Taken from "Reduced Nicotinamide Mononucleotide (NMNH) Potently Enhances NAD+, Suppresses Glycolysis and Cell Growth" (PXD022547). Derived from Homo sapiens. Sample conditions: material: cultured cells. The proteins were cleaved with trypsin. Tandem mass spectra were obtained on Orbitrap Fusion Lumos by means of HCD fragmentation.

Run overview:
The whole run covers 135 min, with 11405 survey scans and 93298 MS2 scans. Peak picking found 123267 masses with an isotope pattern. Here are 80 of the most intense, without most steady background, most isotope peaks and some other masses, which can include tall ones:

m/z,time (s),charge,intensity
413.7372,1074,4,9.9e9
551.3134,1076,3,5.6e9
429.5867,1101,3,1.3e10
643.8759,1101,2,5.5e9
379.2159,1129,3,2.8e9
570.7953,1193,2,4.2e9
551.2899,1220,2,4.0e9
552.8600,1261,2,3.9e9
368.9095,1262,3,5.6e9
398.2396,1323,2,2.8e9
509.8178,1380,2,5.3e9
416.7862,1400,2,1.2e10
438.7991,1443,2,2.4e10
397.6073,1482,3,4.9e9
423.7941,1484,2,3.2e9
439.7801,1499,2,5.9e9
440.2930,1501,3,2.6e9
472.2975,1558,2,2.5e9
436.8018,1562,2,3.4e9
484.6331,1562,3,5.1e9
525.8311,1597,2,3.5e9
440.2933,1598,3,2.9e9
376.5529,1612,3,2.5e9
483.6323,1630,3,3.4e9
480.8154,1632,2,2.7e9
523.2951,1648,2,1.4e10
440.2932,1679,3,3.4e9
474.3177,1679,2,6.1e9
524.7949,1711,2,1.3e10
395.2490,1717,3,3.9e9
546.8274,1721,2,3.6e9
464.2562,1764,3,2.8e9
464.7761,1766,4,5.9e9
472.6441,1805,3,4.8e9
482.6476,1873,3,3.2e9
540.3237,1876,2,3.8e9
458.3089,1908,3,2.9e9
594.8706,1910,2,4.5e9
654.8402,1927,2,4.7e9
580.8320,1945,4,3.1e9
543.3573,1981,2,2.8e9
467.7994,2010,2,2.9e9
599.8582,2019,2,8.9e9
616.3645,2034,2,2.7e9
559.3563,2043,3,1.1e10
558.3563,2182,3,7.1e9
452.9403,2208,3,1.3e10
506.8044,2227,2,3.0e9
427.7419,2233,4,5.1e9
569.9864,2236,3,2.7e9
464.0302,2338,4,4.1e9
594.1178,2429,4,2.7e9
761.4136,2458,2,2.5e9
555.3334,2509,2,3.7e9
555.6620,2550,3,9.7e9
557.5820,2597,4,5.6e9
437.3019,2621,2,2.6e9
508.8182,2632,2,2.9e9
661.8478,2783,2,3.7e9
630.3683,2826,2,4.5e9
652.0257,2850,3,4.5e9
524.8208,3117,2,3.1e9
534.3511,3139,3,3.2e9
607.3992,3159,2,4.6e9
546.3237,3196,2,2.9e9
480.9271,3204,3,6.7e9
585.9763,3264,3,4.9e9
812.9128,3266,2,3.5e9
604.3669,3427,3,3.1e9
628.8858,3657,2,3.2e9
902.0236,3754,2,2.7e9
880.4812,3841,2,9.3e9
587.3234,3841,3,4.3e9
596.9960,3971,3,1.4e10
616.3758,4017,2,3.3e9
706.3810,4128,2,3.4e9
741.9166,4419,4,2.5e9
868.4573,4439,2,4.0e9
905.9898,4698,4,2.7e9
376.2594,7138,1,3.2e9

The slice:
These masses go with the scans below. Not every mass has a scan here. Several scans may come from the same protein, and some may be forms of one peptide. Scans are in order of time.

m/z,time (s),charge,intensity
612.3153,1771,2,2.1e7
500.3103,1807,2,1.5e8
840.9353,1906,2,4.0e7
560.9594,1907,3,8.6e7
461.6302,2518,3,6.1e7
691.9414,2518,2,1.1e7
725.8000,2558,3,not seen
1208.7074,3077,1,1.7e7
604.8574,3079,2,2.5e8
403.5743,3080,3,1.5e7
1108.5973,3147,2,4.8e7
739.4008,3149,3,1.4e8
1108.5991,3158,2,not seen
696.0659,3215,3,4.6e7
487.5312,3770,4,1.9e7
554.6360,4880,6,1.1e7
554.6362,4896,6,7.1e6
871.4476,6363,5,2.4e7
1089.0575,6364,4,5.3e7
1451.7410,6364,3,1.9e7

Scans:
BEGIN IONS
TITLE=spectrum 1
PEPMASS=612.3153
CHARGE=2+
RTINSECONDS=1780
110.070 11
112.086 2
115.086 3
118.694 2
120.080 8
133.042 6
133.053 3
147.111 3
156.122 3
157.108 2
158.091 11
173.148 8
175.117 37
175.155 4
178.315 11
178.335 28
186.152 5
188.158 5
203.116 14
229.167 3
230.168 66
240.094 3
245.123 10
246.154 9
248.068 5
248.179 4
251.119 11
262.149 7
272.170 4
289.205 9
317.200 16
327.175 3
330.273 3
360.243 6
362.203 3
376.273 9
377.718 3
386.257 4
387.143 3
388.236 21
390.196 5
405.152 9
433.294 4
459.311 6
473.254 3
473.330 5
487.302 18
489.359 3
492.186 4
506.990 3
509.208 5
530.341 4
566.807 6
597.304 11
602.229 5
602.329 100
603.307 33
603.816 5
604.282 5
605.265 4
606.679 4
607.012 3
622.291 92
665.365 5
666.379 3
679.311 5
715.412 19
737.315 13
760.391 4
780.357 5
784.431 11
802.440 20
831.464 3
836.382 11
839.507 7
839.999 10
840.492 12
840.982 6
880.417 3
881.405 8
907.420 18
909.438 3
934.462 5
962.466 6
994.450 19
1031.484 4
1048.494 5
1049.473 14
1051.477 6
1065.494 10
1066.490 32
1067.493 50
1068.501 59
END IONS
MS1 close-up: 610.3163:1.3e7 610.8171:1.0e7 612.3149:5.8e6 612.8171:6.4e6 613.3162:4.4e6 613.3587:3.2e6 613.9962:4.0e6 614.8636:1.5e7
Putative IDs:
  [TMT6plex]-SAVDLSC[Carbamidomethyl]SR [high, 99%]
Fragment matches: 112.086: imm R-NH3, 133.042: imm C(cam), 157.108: y1-H2O, 158.091: y1-NH3, 175.117: y1, 230.168: whole tag, 245.123: y2-NH3, 248.068: internal SC[Carbamidomethyl], 262.149: y2, 289.205: a1, 317.200: b1, 360.243: a2, 388.236: b2, 405.152: y3-NH3, 459.311: a3, 487.302: b3, 492.186: y4-NH3, 509.208: y4, 602.329: b4, 603.307: parent-H2O++, 604.282: y5-H2O, 605.265: y5-NH3, 622.291: y5, 715.412: b5, 737.315: y6, 784.431: b6-H2O, 802.440: b6, 836.382: y7, 907.420: y8, 962.466: b7, 1031.484: b8-H2O

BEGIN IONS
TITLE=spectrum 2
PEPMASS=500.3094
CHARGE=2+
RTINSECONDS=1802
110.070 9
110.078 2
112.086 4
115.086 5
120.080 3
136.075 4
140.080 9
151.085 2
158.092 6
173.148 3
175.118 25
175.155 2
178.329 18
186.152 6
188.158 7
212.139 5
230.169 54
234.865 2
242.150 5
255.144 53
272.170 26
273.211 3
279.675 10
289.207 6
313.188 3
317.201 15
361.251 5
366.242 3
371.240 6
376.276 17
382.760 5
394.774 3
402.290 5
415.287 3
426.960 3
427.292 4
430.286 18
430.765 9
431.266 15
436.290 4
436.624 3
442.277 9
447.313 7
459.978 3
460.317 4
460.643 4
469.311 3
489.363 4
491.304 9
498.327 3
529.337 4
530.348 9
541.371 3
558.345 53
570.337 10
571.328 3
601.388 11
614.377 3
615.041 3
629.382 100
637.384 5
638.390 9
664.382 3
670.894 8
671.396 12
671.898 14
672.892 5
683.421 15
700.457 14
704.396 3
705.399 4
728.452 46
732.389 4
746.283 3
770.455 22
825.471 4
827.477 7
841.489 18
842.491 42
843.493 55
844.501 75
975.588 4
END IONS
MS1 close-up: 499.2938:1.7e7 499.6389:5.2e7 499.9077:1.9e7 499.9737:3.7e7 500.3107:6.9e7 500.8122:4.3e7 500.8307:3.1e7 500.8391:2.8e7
Putative IDs:
  [TMT6plex]-SLQAVPR [high, 99%]
Fragment matches: 112.086: imm R-NH3, 158.092: y1-NH3, 175.118: y1, 230.169: whole tag, 242.150: internal LQ, 255.144: y2-NH3, 272.170: y2, 289.207: a1, 313.188: internal LQA, 317.201: b1, 371.240: y3, 402.290: a2, 430.286: b2, 442.277: y4, 491.304: parent-H2O++, 530.348: a3, 558.345: b3, 570.337: y5, 601.388: a4, 629.382: b4, 683.421: y6, 700.457: a5, 728.452: b5

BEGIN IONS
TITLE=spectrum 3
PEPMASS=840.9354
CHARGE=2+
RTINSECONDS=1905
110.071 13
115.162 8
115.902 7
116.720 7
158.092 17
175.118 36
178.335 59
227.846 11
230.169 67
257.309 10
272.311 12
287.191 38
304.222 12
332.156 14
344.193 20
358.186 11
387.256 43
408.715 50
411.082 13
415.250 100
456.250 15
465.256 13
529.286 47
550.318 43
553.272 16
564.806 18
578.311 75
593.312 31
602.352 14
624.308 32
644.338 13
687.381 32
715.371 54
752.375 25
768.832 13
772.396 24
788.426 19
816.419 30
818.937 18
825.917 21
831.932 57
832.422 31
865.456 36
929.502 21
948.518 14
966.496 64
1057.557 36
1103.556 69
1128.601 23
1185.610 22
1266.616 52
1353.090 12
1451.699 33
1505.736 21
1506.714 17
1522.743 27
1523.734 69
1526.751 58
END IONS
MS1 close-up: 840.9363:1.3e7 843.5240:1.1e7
Putative IDs:
  [TMT6plex]-GQYHTLQAGFSSR [high, 99%]
Fragment matches: 110.071: imm H, 158.092: y1-NH3, 175.118: y1, 230.169: whole tag, 287.191: b1, 332.156: y3-NH3, 387.256: a2, 415.250: b2, 456.250: b6-H2O++, 465.256: b6++, 529.286: b7++, 550.318: a3, 553.272: y5, 564.806: b8++, 578.311: b3, 593.312: b9++, 624.308: y6, 687.381: a4, 715.371: b4, 752.375: y7, 788.426: a5, 816.419: b5, 831.932: parent-H2O++, 832.422: parent-NH3++, 865.456: y8, 929.502: b6, 966.496: y9, 1057.557: b7, 1103.556: y10, 1128.601: b8, 1185.610: b9, 1266.616: y11

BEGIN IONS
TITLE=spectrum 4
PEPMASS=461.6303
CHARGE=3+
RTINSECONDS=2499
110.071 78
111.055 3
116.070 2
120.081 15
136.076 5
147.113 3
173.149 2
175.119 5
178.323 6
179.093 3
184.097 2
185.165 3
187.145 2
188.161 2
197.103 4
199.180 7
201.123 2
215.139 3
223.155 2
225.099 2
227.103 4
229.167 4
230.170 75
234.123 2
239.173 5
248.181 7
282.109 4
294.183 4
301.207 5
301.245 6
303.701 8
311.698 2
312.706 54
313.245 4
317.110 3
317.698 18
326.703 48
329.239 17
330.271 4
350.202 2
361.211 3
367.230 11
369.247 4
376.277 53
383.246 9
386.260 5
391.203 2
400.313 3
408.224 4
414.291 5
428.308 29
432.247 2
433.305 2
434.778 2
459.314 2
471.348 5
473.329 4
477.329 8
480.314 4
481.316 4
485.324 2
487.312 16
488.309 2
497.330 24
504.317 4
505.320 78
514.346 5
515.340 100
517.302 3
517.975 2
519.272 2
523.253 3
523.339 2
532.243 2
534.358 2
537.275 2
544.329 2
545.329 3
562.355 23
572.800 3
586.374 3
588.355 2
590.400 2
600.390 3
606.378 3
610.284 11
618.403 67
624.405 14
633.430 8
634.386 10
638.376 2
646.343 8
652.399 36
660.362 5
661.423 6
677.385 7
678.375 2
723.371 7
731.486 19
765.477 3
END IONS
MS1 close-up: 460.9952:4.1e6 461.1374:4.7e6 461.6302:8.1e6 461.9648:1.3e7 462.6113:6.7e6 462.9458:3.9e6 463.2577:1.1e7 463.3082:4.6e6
Putative IDs:
  [TMT6plex]-VVSHLIEK[TMT6plex] [high, 99%]
Fragment matches: 110.071: imm H, 197.103: internal SH-CO, 225.099: internal SH, 230.170: whole tag, 301.245: a1, 317.698: b4-H2O++, 326.703: b4++, 329.239: b1, 376.277: y1, 383.246: b5++, 400.313: a2, 428.308: b2, 434.778: y5++, 487.312: y2-H2O, 497.330: b3-H2O, 505.320: y2, 515.340: b3, 600.390: y3-H2O, 618.403: y3, 624.405: a4, 634.386: b4-H2O, 652.399: b4, 731.486: y4, 765.477: b5

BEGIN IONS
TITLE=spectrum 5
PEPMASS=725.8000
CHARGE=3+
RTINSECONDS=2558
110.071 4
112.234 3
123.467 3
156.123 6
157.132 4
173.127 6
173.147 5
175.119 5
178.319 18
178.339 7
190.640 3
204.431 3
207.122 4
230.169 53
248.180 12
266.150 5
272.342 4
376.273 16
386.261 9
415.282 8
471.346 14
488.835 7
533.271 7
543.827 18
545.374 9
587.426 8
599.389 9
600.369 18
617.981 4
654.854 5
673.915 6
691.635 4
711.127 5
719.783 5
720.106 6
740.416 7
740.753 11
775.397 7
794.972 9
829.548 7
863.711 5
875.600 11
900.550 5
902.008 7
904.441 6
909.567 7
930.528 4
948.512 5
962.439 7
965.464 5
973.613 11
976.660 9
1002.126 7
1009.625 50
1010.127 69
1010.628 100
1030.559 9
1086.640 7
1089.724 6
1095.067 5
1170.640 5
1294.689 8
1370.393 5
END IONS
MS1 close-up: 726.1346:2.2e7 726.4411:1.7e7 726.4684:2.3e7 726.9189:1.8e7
Putative IDs:
  [TMT6plex]-K[TMT6plex]IEQELTAAK[TMT6plex]K[TMT6plex] [high, 99%]
Fragment matches: 230.169: whole tag, 376.273: y1, 415.282: b3++, 488.835: y5++, 543.827: b5++, 545.374: y6++, 587.426: b1, 600.369: b6++, 673.915: y8++, 719.783: parent-H2O+++, 720.106: parent-NH3+++, 794.972: y10++, 829.548: b3, 875.600: y4, 900.550: b10++, 976.660: y5, 1086.640: b5, 1089.724: y6

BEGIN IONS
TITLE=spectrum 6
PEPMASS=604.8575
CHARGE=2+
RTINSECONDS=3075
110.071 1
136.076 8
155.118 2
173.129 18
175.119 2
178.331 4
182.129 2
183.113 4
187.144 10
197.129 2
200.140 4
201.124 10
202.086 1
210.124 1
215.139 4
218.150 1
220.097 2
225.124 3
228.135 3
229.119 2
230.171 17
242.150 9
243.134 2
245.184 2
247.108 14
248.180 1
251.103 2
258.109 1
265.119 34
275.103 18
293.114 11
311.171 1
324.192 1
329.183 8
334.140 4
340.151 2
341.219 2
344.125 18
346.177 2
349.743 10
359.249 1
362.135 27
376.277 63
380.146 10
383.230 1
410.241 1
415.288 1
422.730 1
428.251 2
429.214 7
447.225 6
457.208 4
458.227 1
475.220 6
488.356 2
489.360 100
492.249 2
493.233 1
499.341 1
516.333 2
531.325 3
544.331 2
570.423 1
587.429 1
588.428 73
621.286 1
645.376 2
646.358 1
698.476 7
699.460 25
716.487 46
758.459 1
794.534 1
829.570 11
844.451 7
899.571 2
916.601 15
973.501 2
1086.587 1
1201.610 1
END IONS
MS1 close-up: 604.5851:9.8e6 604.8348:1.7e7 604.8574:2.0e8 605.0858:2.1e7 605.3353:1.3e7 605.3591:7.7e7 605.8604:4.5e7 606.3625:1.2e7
Putative IDs:
  EYSLQVLK[TMT6plex] [high, 99%]
Fragment matches: 136.076: imm Y, 173.129: internal SL-CO, 183.113: internal SL-H2O, 200.140: internal QV-CO, 201.124: internal SL, 228.135: internal QV, 230.171: whole tag, 242.150: internal LQ, 251.103: internal YS, 265.119: a2, 275.103: b2-H2O, 293.114: b2, 311.171: internal SLQ-H2O, 329.183: internal SLQ, 341.219: internal LQV, 359.249: y1-NH3, 362.135: b3-H2O, 376.277: y1, 380.146: b3, 415.288: y5++, 428.251: internal SLQV, 475.220: b4-H2O, 489.360: y2, 492.249: internal YSLQ, 493.233: b4, 531.325: y7-H2O++, 588.428: y3, 621.286: b5, 698.476: y4-H2O, 699.460: y4-NH3, 716.487: y4, 829.570: y5, 899.571: y6-NH3, 916.601: y6

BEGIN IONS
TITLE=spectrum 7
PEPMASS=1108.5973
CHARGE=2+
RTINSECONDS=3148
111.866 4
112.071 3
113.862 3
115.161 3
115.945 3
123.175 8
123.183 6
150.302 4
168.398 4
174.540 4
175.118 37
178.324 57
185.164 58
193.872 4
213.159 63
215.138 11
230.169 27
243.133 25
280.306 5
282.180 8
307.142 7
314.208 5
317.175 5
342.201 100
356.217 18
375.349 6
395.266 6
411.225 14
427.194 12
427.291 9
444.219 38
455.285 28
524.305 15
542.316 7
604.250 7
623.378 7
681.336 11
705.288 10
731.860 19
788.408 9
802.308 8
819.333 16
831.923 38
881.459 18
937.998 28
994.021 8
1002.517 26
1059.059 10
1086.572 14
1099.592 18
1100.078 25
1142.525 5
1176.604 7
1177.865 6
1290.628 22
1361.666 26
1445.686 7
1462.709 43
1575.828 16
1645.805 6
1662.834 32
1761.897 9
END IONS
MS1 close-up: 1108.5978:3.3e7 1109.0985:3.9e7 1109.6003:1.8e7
Putative IDs:
  VLELVSITANK[TMT6plex]NTC[Carbamidomethyl]PGDR [high, 99%]
Fragment matches: 175.118: y1, 185.164: a2, 213.159: b2, 215.138: internal IT, 230.169: whole tag, 243.133: internal LE, 314.208: a3, 342.201: b3, 356.217: internal LEL, 427.194: y4-NH3, 427.291: a4, 444.219: y4, 455.285: b4, 604.250: y5, 623.378: b6-H2O, 681.336: y10++, 705.288: y6, 731.860: y11++, 788.408: y12++, 802.308: y7-NH3, 819.333: y7, 831.923: y13++, 881.459: y14++, 937.998: y15++, 994.021: y16-NH3++, 1002.517: y16++, 1059.059: y17++, 1099.592: parent-H2O++, 1100.078: parent-NH3++, 1176.604: y8, 1290.628: y9, 1361.666: y10, 1445.686: y11-NH3, 1462.709: y11, 1575.828: y12, 1645.805: y13-NH3, 1662.834: y13, 1761.897: y14

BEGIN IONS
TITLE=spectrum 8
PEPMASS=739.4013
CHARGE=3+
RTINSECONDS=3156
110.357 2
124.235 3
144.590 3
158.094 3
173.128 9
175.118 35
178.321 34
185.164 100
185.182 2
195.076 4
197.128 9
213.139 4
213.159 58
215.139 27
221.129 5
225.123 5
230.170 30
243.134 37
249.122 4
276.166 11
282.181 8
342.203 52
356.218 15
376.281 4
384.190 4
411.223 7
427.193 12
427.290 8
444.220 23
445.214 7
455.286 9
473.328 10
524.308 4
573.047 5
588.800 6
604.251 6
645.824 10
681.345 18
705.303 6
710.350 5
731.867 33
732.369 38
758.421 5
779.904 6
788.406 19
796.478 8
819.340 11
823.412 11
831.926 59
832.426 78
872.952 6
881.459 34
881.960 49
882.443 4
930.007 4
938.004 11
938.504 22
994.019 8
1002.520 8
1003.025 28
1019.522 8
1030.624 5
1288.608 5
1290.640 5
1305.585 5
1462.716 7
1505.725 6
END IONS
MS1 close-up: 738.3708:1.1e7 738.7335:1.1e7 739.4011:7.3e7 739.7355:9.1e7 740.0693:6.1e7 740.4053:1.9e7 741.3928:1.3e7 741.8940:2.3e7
The same neutral mass as scan 7, at another charge and at about the same time. Shared peaks include scan 7's y10++, y11, y11++, y12++, y13++, y14++, y15++ and y16++.
Putative IDs:
  VLELVSITANK[TMT6plex]NTC[Carbamidomethyl]PGDR [high, 99%]
Fragment matches: 158.094: y1-NH3, 175.118: y1, 185.164: a2, 197.128: internal IT-H2O, 213.159: b2, 215.139: internal IT, 225.123: internal LE-H2O, 230.170: whole tag, 243.134: internal LE, 342.203: b3, 356.218: internal LEL, 427.193: y4-NH3, 427.290: a4, 444.220: y4, 455.286: b4, 588.800: y8++, 604.251: y5, 645.824: y9++, 681.345: y10++, 705.303: y6, 731.867: y11++, 732.369: y11++ M+1, 788.406: y12++, 819.340: y7, 823.412: y13-NH3++, 831.926: y13++, 832.426: y13++ M+1, 872.952: y14-NH3++, 881.459: y14++, 881.960: y14++ M+1, 938.004: y15++, 938.504: y15++ M+1, 1002.520: y16++, 1290.640: y9, 1462.716: y11

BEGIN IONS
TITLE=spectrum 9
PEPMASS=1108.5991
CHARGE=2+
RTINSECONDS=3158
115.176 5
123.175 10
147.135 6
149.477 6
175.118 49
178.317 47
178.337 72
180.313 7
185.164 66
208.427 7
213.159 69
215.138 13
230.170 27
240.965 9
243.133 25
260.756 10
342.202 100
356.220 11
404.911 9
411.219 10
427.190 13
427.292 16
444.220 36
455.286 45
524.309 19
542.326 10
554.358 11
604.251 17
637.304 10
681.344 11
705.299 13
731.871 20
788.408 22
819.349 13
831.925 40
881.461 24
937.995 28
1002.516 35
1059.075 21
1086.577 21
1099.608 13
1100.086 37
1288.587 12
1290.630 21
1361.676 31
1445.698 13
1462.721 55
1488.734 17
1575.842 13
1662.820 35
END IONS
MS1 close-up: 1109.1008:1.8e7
The same neutral mass as scan 8, at another charge and at about the same time. Recurring here: scan 8's y10++, y11, y11++, y12++, y13++, y14++, y15++ and y16++.
Putative IDs:
  VLELVSITANK[TMT6plex]NTC[Carbamidomethyl]PGDR [high, 99%]
Fragment matches: 175.118: y1, 185.164: a2, 213.159: b2, 215.138: internal IT, 230.170: whole tag, 243.133: internal LE, 342.202: b3, 356.220: internal LEL, 427.190: y4-NH3, 427.292: a4, 444.220: y4, 455.286: b4, 554.358: b5, 604.251: y5, 637.304: y9-NH3++, 681.344: y10++, 705.299: y6, 731.871: y11++, 788.408: y12++, 819.349: y7, 831.925: y13++, 881.461: y14++, 937.995: y15++, 1002.516: y16++, 1059.075: y17++, 1099.608: parent-H2O++, 1100.086: parent-NH3++, 1290.630: y9, 1361.676: y10, 1445.698: y11-NH3, 1462.721: y11, 1662.820: y13

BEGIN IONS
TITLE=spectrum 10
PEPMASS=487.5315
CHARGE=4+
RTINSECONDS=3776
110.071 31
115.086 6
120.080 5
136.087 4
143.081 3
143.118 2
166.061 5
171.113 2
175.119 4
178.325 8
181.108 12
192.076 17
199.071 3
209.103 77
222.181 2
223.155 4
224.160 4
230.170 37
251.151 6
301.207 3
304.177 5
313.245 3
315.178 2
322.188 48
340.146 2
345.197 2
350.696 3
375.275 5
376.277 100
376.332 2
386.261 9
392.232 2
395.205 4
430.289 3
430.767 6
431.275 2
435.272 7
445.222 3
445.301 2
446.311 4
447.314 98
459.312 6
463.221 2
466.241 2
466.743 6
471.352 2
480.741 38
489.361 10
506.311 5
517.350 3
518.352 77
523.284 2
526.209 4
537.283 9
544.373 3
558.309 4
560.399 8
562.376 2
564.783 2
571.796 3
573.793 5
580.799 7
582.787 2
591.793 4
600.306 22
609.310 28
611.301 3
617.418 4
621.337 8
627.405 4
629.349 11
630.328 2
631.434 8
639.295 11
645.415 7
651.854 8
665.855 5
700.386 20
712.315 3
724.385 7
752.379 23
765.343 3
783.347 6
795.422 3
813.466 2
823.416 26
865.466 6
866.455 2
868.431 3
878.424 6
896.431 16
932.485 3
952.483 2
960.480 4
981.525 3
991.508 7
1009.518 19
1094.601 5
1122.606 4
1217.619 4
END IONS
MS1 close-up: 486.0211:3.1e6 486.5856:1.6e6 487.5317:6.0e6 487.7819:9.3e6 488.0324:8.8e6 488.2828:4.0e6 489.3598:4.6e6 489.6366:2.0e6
Putative IDs:
  AHLLADMAHISGLVAAK[TMT6plex] [high, 99%]
Fragment matches: 110.071: imm H, 115.086: internal AA-CO, 143.081: internal AA, 143.118: internal GL-CO, 171.113: internal GL, 181.108: a2, 209.103: b2, 223.155: internal HL-CO, 224.160: y2++, 230.170: whole tag, 251.151: internal HL, 304.177: b3-H2O, 322.188: b3, 340.146: internal MAH, 376.277: y1, 395.205: internal HISG, 430.289: y2-NH3, 435.272: b4, 447.314: y2, 480.741: b9++, 506.311: b5, 518.352: y3, 537.283: b10++, 571.796: b11-H2O++, 580.799: b11++, 600.306: b12-H2O++, 609.310: b12++, 617.418: y4, 621.337: b6, 665.855: b13++, 724.385: a7, 752.379: b7, 795.422: a8, 813.466: y14++, 823.416: b8, 932.485: a9, 960.480: b9, 1217.619: b12

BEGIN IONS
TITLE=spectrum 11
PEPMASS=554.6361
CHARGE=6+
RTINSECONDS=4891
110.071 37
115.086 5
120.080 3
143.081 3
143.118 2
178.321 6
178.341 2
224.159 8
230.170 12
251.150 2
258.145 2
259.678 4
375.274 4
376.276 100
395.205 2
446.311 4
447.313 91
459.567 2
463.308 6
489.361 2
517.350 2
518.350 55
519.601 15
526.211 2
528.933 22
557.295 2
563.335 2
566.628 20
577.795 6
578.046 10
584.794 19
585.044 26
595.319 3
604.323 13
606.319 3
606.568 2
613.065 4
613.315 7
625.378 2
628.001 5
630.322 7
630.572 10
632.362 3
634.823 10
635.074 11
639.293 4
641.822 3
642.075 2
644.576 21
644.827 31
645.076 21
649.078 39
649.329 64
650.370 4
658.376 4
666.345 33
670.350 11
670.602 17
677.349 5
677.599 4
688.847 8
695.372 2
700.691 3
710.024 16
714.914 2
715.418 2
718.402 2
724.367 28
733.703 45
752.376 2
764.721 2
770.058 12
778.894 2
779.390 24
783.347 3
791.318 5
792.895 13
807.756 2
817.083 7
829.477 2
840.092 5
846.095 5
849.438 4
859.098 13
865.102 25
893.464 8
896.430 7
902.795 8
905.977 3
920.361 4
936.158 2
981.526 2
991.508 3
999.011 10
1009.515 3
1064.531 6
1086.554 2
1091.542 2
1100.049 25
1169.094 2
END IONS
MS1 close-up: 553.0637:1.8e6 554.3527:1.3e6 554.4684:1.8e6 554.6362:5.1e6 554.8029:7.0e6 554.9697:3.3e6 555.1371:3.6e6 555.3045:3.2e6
Against scan 10, the neutral mass is about 1375.68 Da heavier. Recurring here: scan 10's y1, y2, y2++ and y3.
Putative IDs:
  MREVC[Carbamidomethyl]DEVK[TMT6plex]AHLLADMAHISGLVAAK[TMT6plex] [high, 99%]
Fragment matches: 110.071: imm H, 115.086: internal AA-CO, 143.081: internal AA, 224.159: y2++, 230.170: whole tag, 251.150: internal HL, 258.145: internal ISG, 259.678: y3++, 376.276: y1, 395.205: internal HISG, 447.313: y2, 459.567: b9+++, 518.350: y3, 528.933: b11+++, 566.628: b12+++, 604.323: b13+++, 628.001: b14+++, 666.345: b15+++, 688.847: b9++, 710.024: b16+++, 724.367: b10++, 733.703: b17+++, 779.390: b18+++, 791.318: b6, 792.895: b11++, 817.083: b19+++, 846.095: b20+++, 849.438: b12++, 865.102: b21+++, 902.795: b22+++, 905.977: b13++, 920.361: b7, 999.011: b15++, 1064.531: b16++, 1091.542: b17-NH3++, 1100.049: b17++

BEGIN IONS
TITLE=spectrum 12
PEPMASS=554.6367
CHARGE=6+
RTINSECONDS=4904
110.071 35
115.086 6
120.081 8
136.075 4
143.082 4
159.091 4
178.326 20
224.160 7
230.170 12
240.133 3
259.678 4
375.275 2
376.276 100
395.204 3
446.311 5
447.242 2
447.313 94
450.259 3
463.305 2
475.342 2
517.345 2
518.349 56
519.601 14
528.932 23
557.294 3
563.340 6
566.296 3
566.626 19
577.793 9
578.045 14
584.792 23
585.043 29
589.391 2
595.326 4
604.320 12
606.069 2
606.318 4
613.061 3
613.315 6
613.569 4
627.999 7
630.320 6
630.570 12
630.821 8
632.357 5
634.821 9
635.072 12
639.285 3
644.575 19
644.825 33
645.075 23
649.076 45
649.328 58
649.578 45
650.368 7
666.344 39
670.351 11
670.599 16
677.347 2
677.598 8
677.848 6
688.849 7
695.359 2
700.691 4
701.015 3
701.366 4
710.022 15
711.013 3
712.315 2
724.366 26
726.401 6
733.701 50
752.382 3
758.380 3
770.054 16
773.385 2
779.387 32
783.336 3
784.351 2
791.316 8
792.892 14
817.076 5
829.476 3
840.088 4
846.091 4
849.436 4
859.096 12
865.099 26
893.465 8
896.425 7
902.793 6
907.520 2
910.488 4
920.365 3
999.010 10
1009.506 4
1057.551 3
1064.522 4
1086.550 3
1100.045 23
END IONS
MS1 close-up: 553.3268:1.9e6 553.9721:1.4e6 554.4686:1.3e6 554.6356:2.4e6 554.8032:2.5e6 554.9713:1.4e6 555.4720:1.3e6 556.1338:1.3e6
The same precursor as scan 11 and at about the same time. Shared peaks include scan 11's b20+++, b21+++, b22+++, y1, y2, y2++, y3 and y3++.
Putative IDs:
  MREVC[Carbamidomethyl]DEVK[TMT6plex]AHLLADMAHISGLVAAK[TMT6plex] [high, 99%]
Fragment matches: 110.071: imm H, 115.086: internal AA-CO, 143.082: internal AA, 224.160: y2++, 230.170: whole tag, 259.678: y3++, 376.276: y1, 395.204: internal HISG, 447.313: y2, 518.349: y3, 528.932: b11+++, 566.626: b12+++, 604.320: b13+++, 627.999: b14+++, 666.344: b15+++, 688.849: b9++, 710.022: b16+++, 724.366: b10++, 733.701: b17+++, 779.387: b18+++, 791.316: b6, 792.892: b11++, 817.076: b19+++, 846.091: b20+++, 849.436: b12++, 865.099: b21+++, 902.793: b22+++, 920.365: b7, 999.010: b15++, 1064.522: b16++, 1100.045: b17++

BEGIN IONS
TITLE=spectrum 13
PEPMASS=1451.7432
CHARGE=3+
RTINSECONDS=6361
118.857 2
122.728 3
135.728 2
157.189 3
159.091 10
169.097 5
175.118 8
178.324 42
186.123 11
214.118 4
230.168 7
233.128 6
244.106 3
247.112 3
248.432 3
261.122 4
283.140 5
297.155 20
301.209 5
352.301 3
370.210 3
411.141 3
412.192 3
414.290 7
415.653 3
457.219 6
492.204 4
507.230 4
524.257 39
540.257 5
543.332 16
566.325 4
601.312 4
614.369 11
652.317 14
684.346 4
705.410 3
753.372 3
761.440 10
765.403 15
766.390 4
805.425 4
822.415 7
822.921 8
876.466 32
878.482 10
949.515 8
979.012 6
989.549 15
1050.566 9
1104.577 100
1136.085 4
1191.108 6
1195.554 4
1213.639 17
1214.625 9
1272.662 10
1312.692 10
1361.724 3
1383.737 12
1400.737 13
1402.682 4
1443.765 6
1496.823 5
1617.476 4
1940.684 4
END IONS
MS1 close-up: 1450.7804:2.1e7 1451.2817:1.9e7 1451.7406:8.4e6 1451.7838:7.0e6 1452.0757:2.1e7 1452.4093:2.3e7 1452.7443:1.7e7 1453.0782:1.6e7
Putative IDs:
  [TMT6plex]-ALEAFDLDPAQWGVNVQPYSGSPANLAVYTALLQPHDR [high, 99%]
Fragment matches: 159.091: imm W, 169.097: internal PA, 175.118: y1, 186.123: internal VN-CO, 214.118: internal VN, 230.168: whole tag, 233.128: internal PY-CO, 244.106: internal WG, 261.122: internal PY, 283.140: internal PAN, 297.155: internal PAQ, 301.209: b1, 370.210: internal GVNV, 414.290: b2, 457.219: internal WGVN, 507.230: y4-NH3, 524.257: y4, 540.257: internal PAQWG, 543.332: b3, 614.369: b4, 652.317: y5, 761.440: b5, 765.403: y6, 876.466: b6, 878.482: y7, 949.515: y8, 989.549: b7, 1050.566: y9, 1104.577: b8, 1191.108: y22-NH3++, 1213.639: y10, 1272.662: b10, 1312.692: y11, 1383.737: y12, 1400.737: b11, 1496.823: y13

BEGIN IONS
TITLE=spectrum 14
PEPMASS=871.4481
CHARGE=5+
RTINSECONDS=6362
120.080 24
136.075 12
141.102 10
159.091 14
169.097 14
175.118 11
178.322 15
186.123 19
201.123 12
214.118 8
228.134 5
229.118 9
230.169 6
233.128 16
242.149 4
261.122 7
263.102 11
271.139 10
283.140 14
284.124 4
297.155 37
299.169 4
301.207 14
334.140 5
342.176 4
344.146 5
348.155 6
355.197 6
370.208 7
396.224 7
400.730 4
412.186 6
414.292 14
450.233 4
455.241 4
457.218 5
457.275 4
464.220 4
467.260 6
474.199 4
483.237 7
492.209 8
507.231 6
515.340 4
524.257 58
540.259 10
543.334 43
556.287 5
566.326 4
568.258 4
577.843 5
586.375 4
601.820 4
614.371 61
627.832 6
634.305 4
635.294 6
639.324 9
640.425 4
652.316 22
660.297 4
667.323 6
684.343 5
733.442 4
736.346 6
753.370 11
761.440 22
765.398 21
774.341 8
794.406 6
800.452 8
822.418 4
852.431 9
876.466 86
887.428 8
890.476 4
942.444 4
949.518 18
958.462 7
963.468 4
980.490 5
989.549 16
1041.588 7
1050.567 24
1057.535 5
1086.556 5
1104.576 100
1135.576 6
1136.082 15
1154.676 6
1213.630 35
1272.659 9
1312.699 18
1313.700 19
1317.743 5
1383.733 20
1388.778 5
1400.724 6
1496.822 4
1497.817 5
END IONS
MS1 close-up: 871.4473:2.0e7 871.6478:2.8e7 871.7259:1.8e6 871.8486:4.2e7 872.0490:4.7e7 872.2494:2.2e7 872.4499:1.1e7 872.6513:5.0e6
Same neutral mass as scan 13, in a different charge state and at about the same time. Shared peaks include that scan's y5, y6, y8, y9, y10, y11, y12 and y13.
Putative IDs:
  [TMT6plex]-ALEAFDLDPAQWGVNVQPYSGSPANLAVYTALLQPHDR [high, 99%]
Fragment matches: 120.080: imm F, 136.075: imm Y, 141.102: internal PA-CO, 159.091: imm W, 169.097: internal PA, 175.118: y1, 186.123: internal VN-CO, 201.123: internal DL-CO, 214.118: internal VN, 228.134: internal VQ, 229.118: internal DL, 230.169: whole tag, 233.128: internal PY-CO, 242.149: internal LQ, 261.122: internal PY, 263.102: internal FD, 271.139: internal GVN, 283.140: internal PAN, 284.124: internal DPA, 297.155: internal PAQ, 299.169: internal ANL, 301.207: b1, 334.140: internal AFD, 342.176: internal NVQ, 344.146: internal DLD, 348.155: internal EAF, 370.208: internal GVNV, 396.224: internal PANL, 414.292: b2, 457.218: internal WGVN, 467.260: internal PANLA, 483.237: internal PAQW, 492.209: internal PYSGS, 507.231: y4-NH3, 515.340: a3, 524.257: y4, 540.259: internal PAQWG, 543.334: b3, 566.326: internal PANLAV, 586.375: a4, 614.371: b4, 634.305: y5-H2O, 635.294: y5-NH3, 639.324: internal PAQWGV, 652.316: y5, 733.442: a5, 761.440: b5, 765.398: y6, 876.466: b6, 949.518: y8, 989.549: b7, 1050.567: y9, 1086.556: b8-H2O, 1104.576: b8, 1135.576: y21++, 1136.082: y21++ M+1, 1213.630: y10, 1272.659: b10, 1312.699: y11, 1313.700: y11 M+1, 1383.733: y12, 1400.724: b11, 1496.822: y13, 1497.817: y13 M+1

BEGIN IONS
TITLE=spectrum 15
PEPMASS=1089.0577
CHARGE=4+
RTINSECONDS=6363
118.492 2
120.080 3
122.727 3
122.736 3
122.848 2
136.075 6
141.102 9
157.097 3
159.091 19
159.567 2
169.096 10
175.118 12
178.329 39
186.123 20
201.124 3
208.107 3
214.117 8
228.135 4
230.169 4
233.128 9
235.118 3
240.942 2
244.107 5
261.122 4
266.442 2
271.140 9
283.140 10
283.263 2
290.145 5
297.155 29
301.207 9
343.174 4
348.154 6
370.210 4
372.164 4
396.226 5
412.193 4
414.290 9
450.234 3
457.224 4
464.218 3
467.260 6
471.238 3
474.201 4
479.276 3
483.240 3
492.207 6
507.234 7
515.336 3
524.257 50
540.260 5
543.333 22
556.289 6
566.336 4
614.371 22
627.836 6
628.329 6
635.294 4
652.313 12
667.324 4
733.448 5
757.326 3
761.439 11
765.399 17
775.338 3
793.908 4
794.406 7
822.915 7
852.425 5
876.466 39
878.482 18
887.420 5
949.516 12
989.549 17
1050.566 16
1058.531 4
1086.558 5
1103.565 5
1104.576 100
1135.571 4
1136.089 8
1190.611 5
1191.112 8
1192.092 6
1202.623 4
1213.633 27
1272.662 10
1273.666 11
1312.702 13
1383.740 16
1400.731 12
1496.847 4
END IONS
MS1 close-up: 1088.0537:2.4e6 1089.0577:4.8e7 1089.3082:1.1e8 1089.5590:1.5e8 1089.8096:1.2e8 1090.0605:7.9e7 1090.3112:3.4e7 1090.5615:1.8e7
Same neutral mass as scan 14, at another charge and at about the same time. The peaks in common include that scan's y5, y6, y8, y9, y10, y11, y12 and y21++.
Putative IDs:
  [TMT6plex]-ALEAFDLDPAQWGVNVQPYSGSPANLAVYTALLQPHDR [high, 99%]
Fragment matches: 120.080: imm F, 136.075: imm Y, 141.102: internal PA-CO, 157.097: internal GV, 159.091: imm W, 169.096: internal PA, 175.118: y1, 186.123: internal VN-CO, 214.117: internal VN, 228.135: internal VQ, 230.169: whole tag, 233.128: internal PY-CO, 235.118: internal PH, 244.107: internal WG, 261.122: internal PY, 271.140: internal GVN, 283.140: internal PAN, 290.145: y2, 297.155: internal PAQ, 301.207: b1, 343.174: internal WGV, 348.154: internal EAF, 370.210: internal GVNV, 372.164: internal QWG, 396.226: internal PANL, 414.290: b2, 467.260: internal PANLA, 492.207: internal PYSGS, 507.234: y4-NH3, 515.336: a3, 524.257: y4, 543.333: b3, 614.371: b4, 635.294: y5-NH3, 652.313: y5, 733.448: a5, 761.439: b5, 765.399: y6, 876.466: b6, 878.482: y7, 949.516: y8, 989.549: b7, 1050.566: y9, 1086.558: b8-H2O, 1104.576: b8, 1135.571: y21++, 1190.611: y22-H2O++, 1191.112: y22-H2O++ M+1, 1213.633: y10, 1272.662: b10, 1273.666: b10 M+1, 1312.702: y11, 1383.740: y12, 1400.731: b11

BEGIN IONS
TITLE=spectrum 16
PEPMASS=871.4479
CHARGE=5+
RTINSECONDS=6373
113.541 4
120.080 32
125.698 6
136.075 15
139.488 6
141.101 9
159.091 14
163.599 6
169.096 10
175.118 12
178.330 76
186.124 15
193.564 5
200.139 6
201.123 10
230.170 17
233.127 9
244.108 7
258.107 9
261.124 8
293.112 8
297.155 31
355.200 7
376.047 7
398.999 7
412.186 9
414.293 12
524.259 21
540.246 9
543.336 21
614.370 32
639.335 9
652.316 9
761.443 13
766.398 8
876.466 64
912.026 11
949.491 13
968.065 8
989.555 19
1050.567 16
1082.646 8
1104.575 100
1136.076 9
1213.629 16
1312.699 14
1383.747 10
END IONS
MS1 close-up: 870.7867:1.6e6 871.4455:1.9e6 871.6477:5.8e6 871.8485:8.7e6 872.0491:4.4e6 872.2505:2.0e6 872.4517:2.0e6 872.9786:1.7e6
Same precursor as scan 14 and at about the same time. Shared peaks include scan 14's b8, y1, y4, y5, y9, y10, y11 and y12.
Putative IDs:
  [TMT6plex]-ALEAFDLDPAQWGVNVQPYSGSPANLAVYTALLQPHDR [fairly high, 90%]
Fragment matches: 120.080: imm F, 136.075: imm Y, 141.101: internal PA-CO, 159.091: imm W, 169.096: internal PA, 175.118: y1, 230.170: whole tag, 233.127: internal PY-CO, 244.108: internal WG, 261.124: internal PY, 297.155: internal PAQ, 414.293: b2, 524.259: y4, 543.336: b3, 614.370: b4, 652.316: y5, 761.443: b5, 876.466: b6, 989.555: b7, 1050.567: y9, 1104.575: b8, 1213.629: y10, 1312.699: y11, 1383.747: y12

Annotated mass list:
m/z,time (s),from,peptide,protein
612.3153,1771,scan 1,[TMT6plex]-SAVDLSC[Carbamidomethyl]SR,PKP3
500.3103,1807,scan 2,[TMT6plex]-SLQAVPR,PKP3
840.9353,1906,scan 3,[TMT6plex]-GQYHTLQAGFSSR,PKP3
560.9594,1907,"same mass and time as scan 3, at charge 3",[TMT6plex]-GQYHTLQAGFSSR,PKP3
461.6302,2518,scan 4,[TMT6plex]-VVSHLIEK[TMT6plex],PKP3
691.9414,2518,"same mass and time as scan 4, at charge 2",[TMT6plex]-VVSHLIEK[TMT6plex],PKP3
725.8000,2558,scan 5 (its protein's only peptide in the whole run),[TMT6plex]-K[TMT6plex]IEQELTAAK[TMT6plex]K[TMT6plex],CHMP4B (rests on one peptide)
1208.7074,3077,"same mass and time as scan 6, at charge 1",EYSLQVLK[TMT6plex],SHMT2
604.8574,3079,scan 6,EYSLQVLK[TMT6plex],SHMT2
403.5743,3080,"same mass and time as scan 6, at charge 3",EYSLQVLK[TMT6plex],SHMT2
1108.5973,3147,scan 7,VLELVSITANK[TMT6plex]NTC[Carbamidomethyl]PGDR,SHMT2
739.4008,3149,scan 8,VLELVSITANK[TMT6plex]NTC[Carbamidomethyl]PGDR,SHMT2
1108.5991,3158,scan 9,VLELVSITANK[TMT6plex]NTC[Carbamidomethyl]PGDR,SHMT2
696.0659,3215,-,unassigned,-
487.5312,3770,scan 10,AHLLADMAHISGLVAAK[TMT6plex],SHMT2
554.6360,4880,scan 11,MREVC[Carbamidomethyl]DEVK[TMT6plex]AHLLADMAHISGLVAAK[TMT6plex],SHMT2
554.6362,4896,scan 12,MREVC[Carbamidomethyl]DEVK[TMT6plex]AHLLADMAHISGLVAAK[TMT6plex],SHMT2
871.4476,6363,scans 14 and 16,[TMT6plex]-ALEAFDLDPAQWGVNVQPYSGSPANLAVYTALLQPHDR,SHMT2
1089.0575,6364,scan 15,[TMT6plex]-ALEAFDLDPAQWGVNVQPYSGSPANLAVYTALLQPHDR,SHMT2
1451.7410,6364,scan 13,[TMT6plex]-ALEAFDLDPAQWGVNVQPYSGSPANLAVYTALLQPHDR,SHMT2

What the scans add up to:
- Scans 1, 2, 3 and 4: 4 peptides of Plakophilin-3 (PKP3, Q9Y446). These scans cover residues 82-94, 123-131, 359-365 and 696-703 of its 797 residues.
- Scans 6, 7, 8, 9, 10, 11, 12, 13, 14, 15 and 16: 5 peptides of Serine hydroxymethyltransferase, mitochondrial (SHMT2, P34897). These scans cover residues 123-160, 237-262, 349-356 and 399-416 of its 504 residues.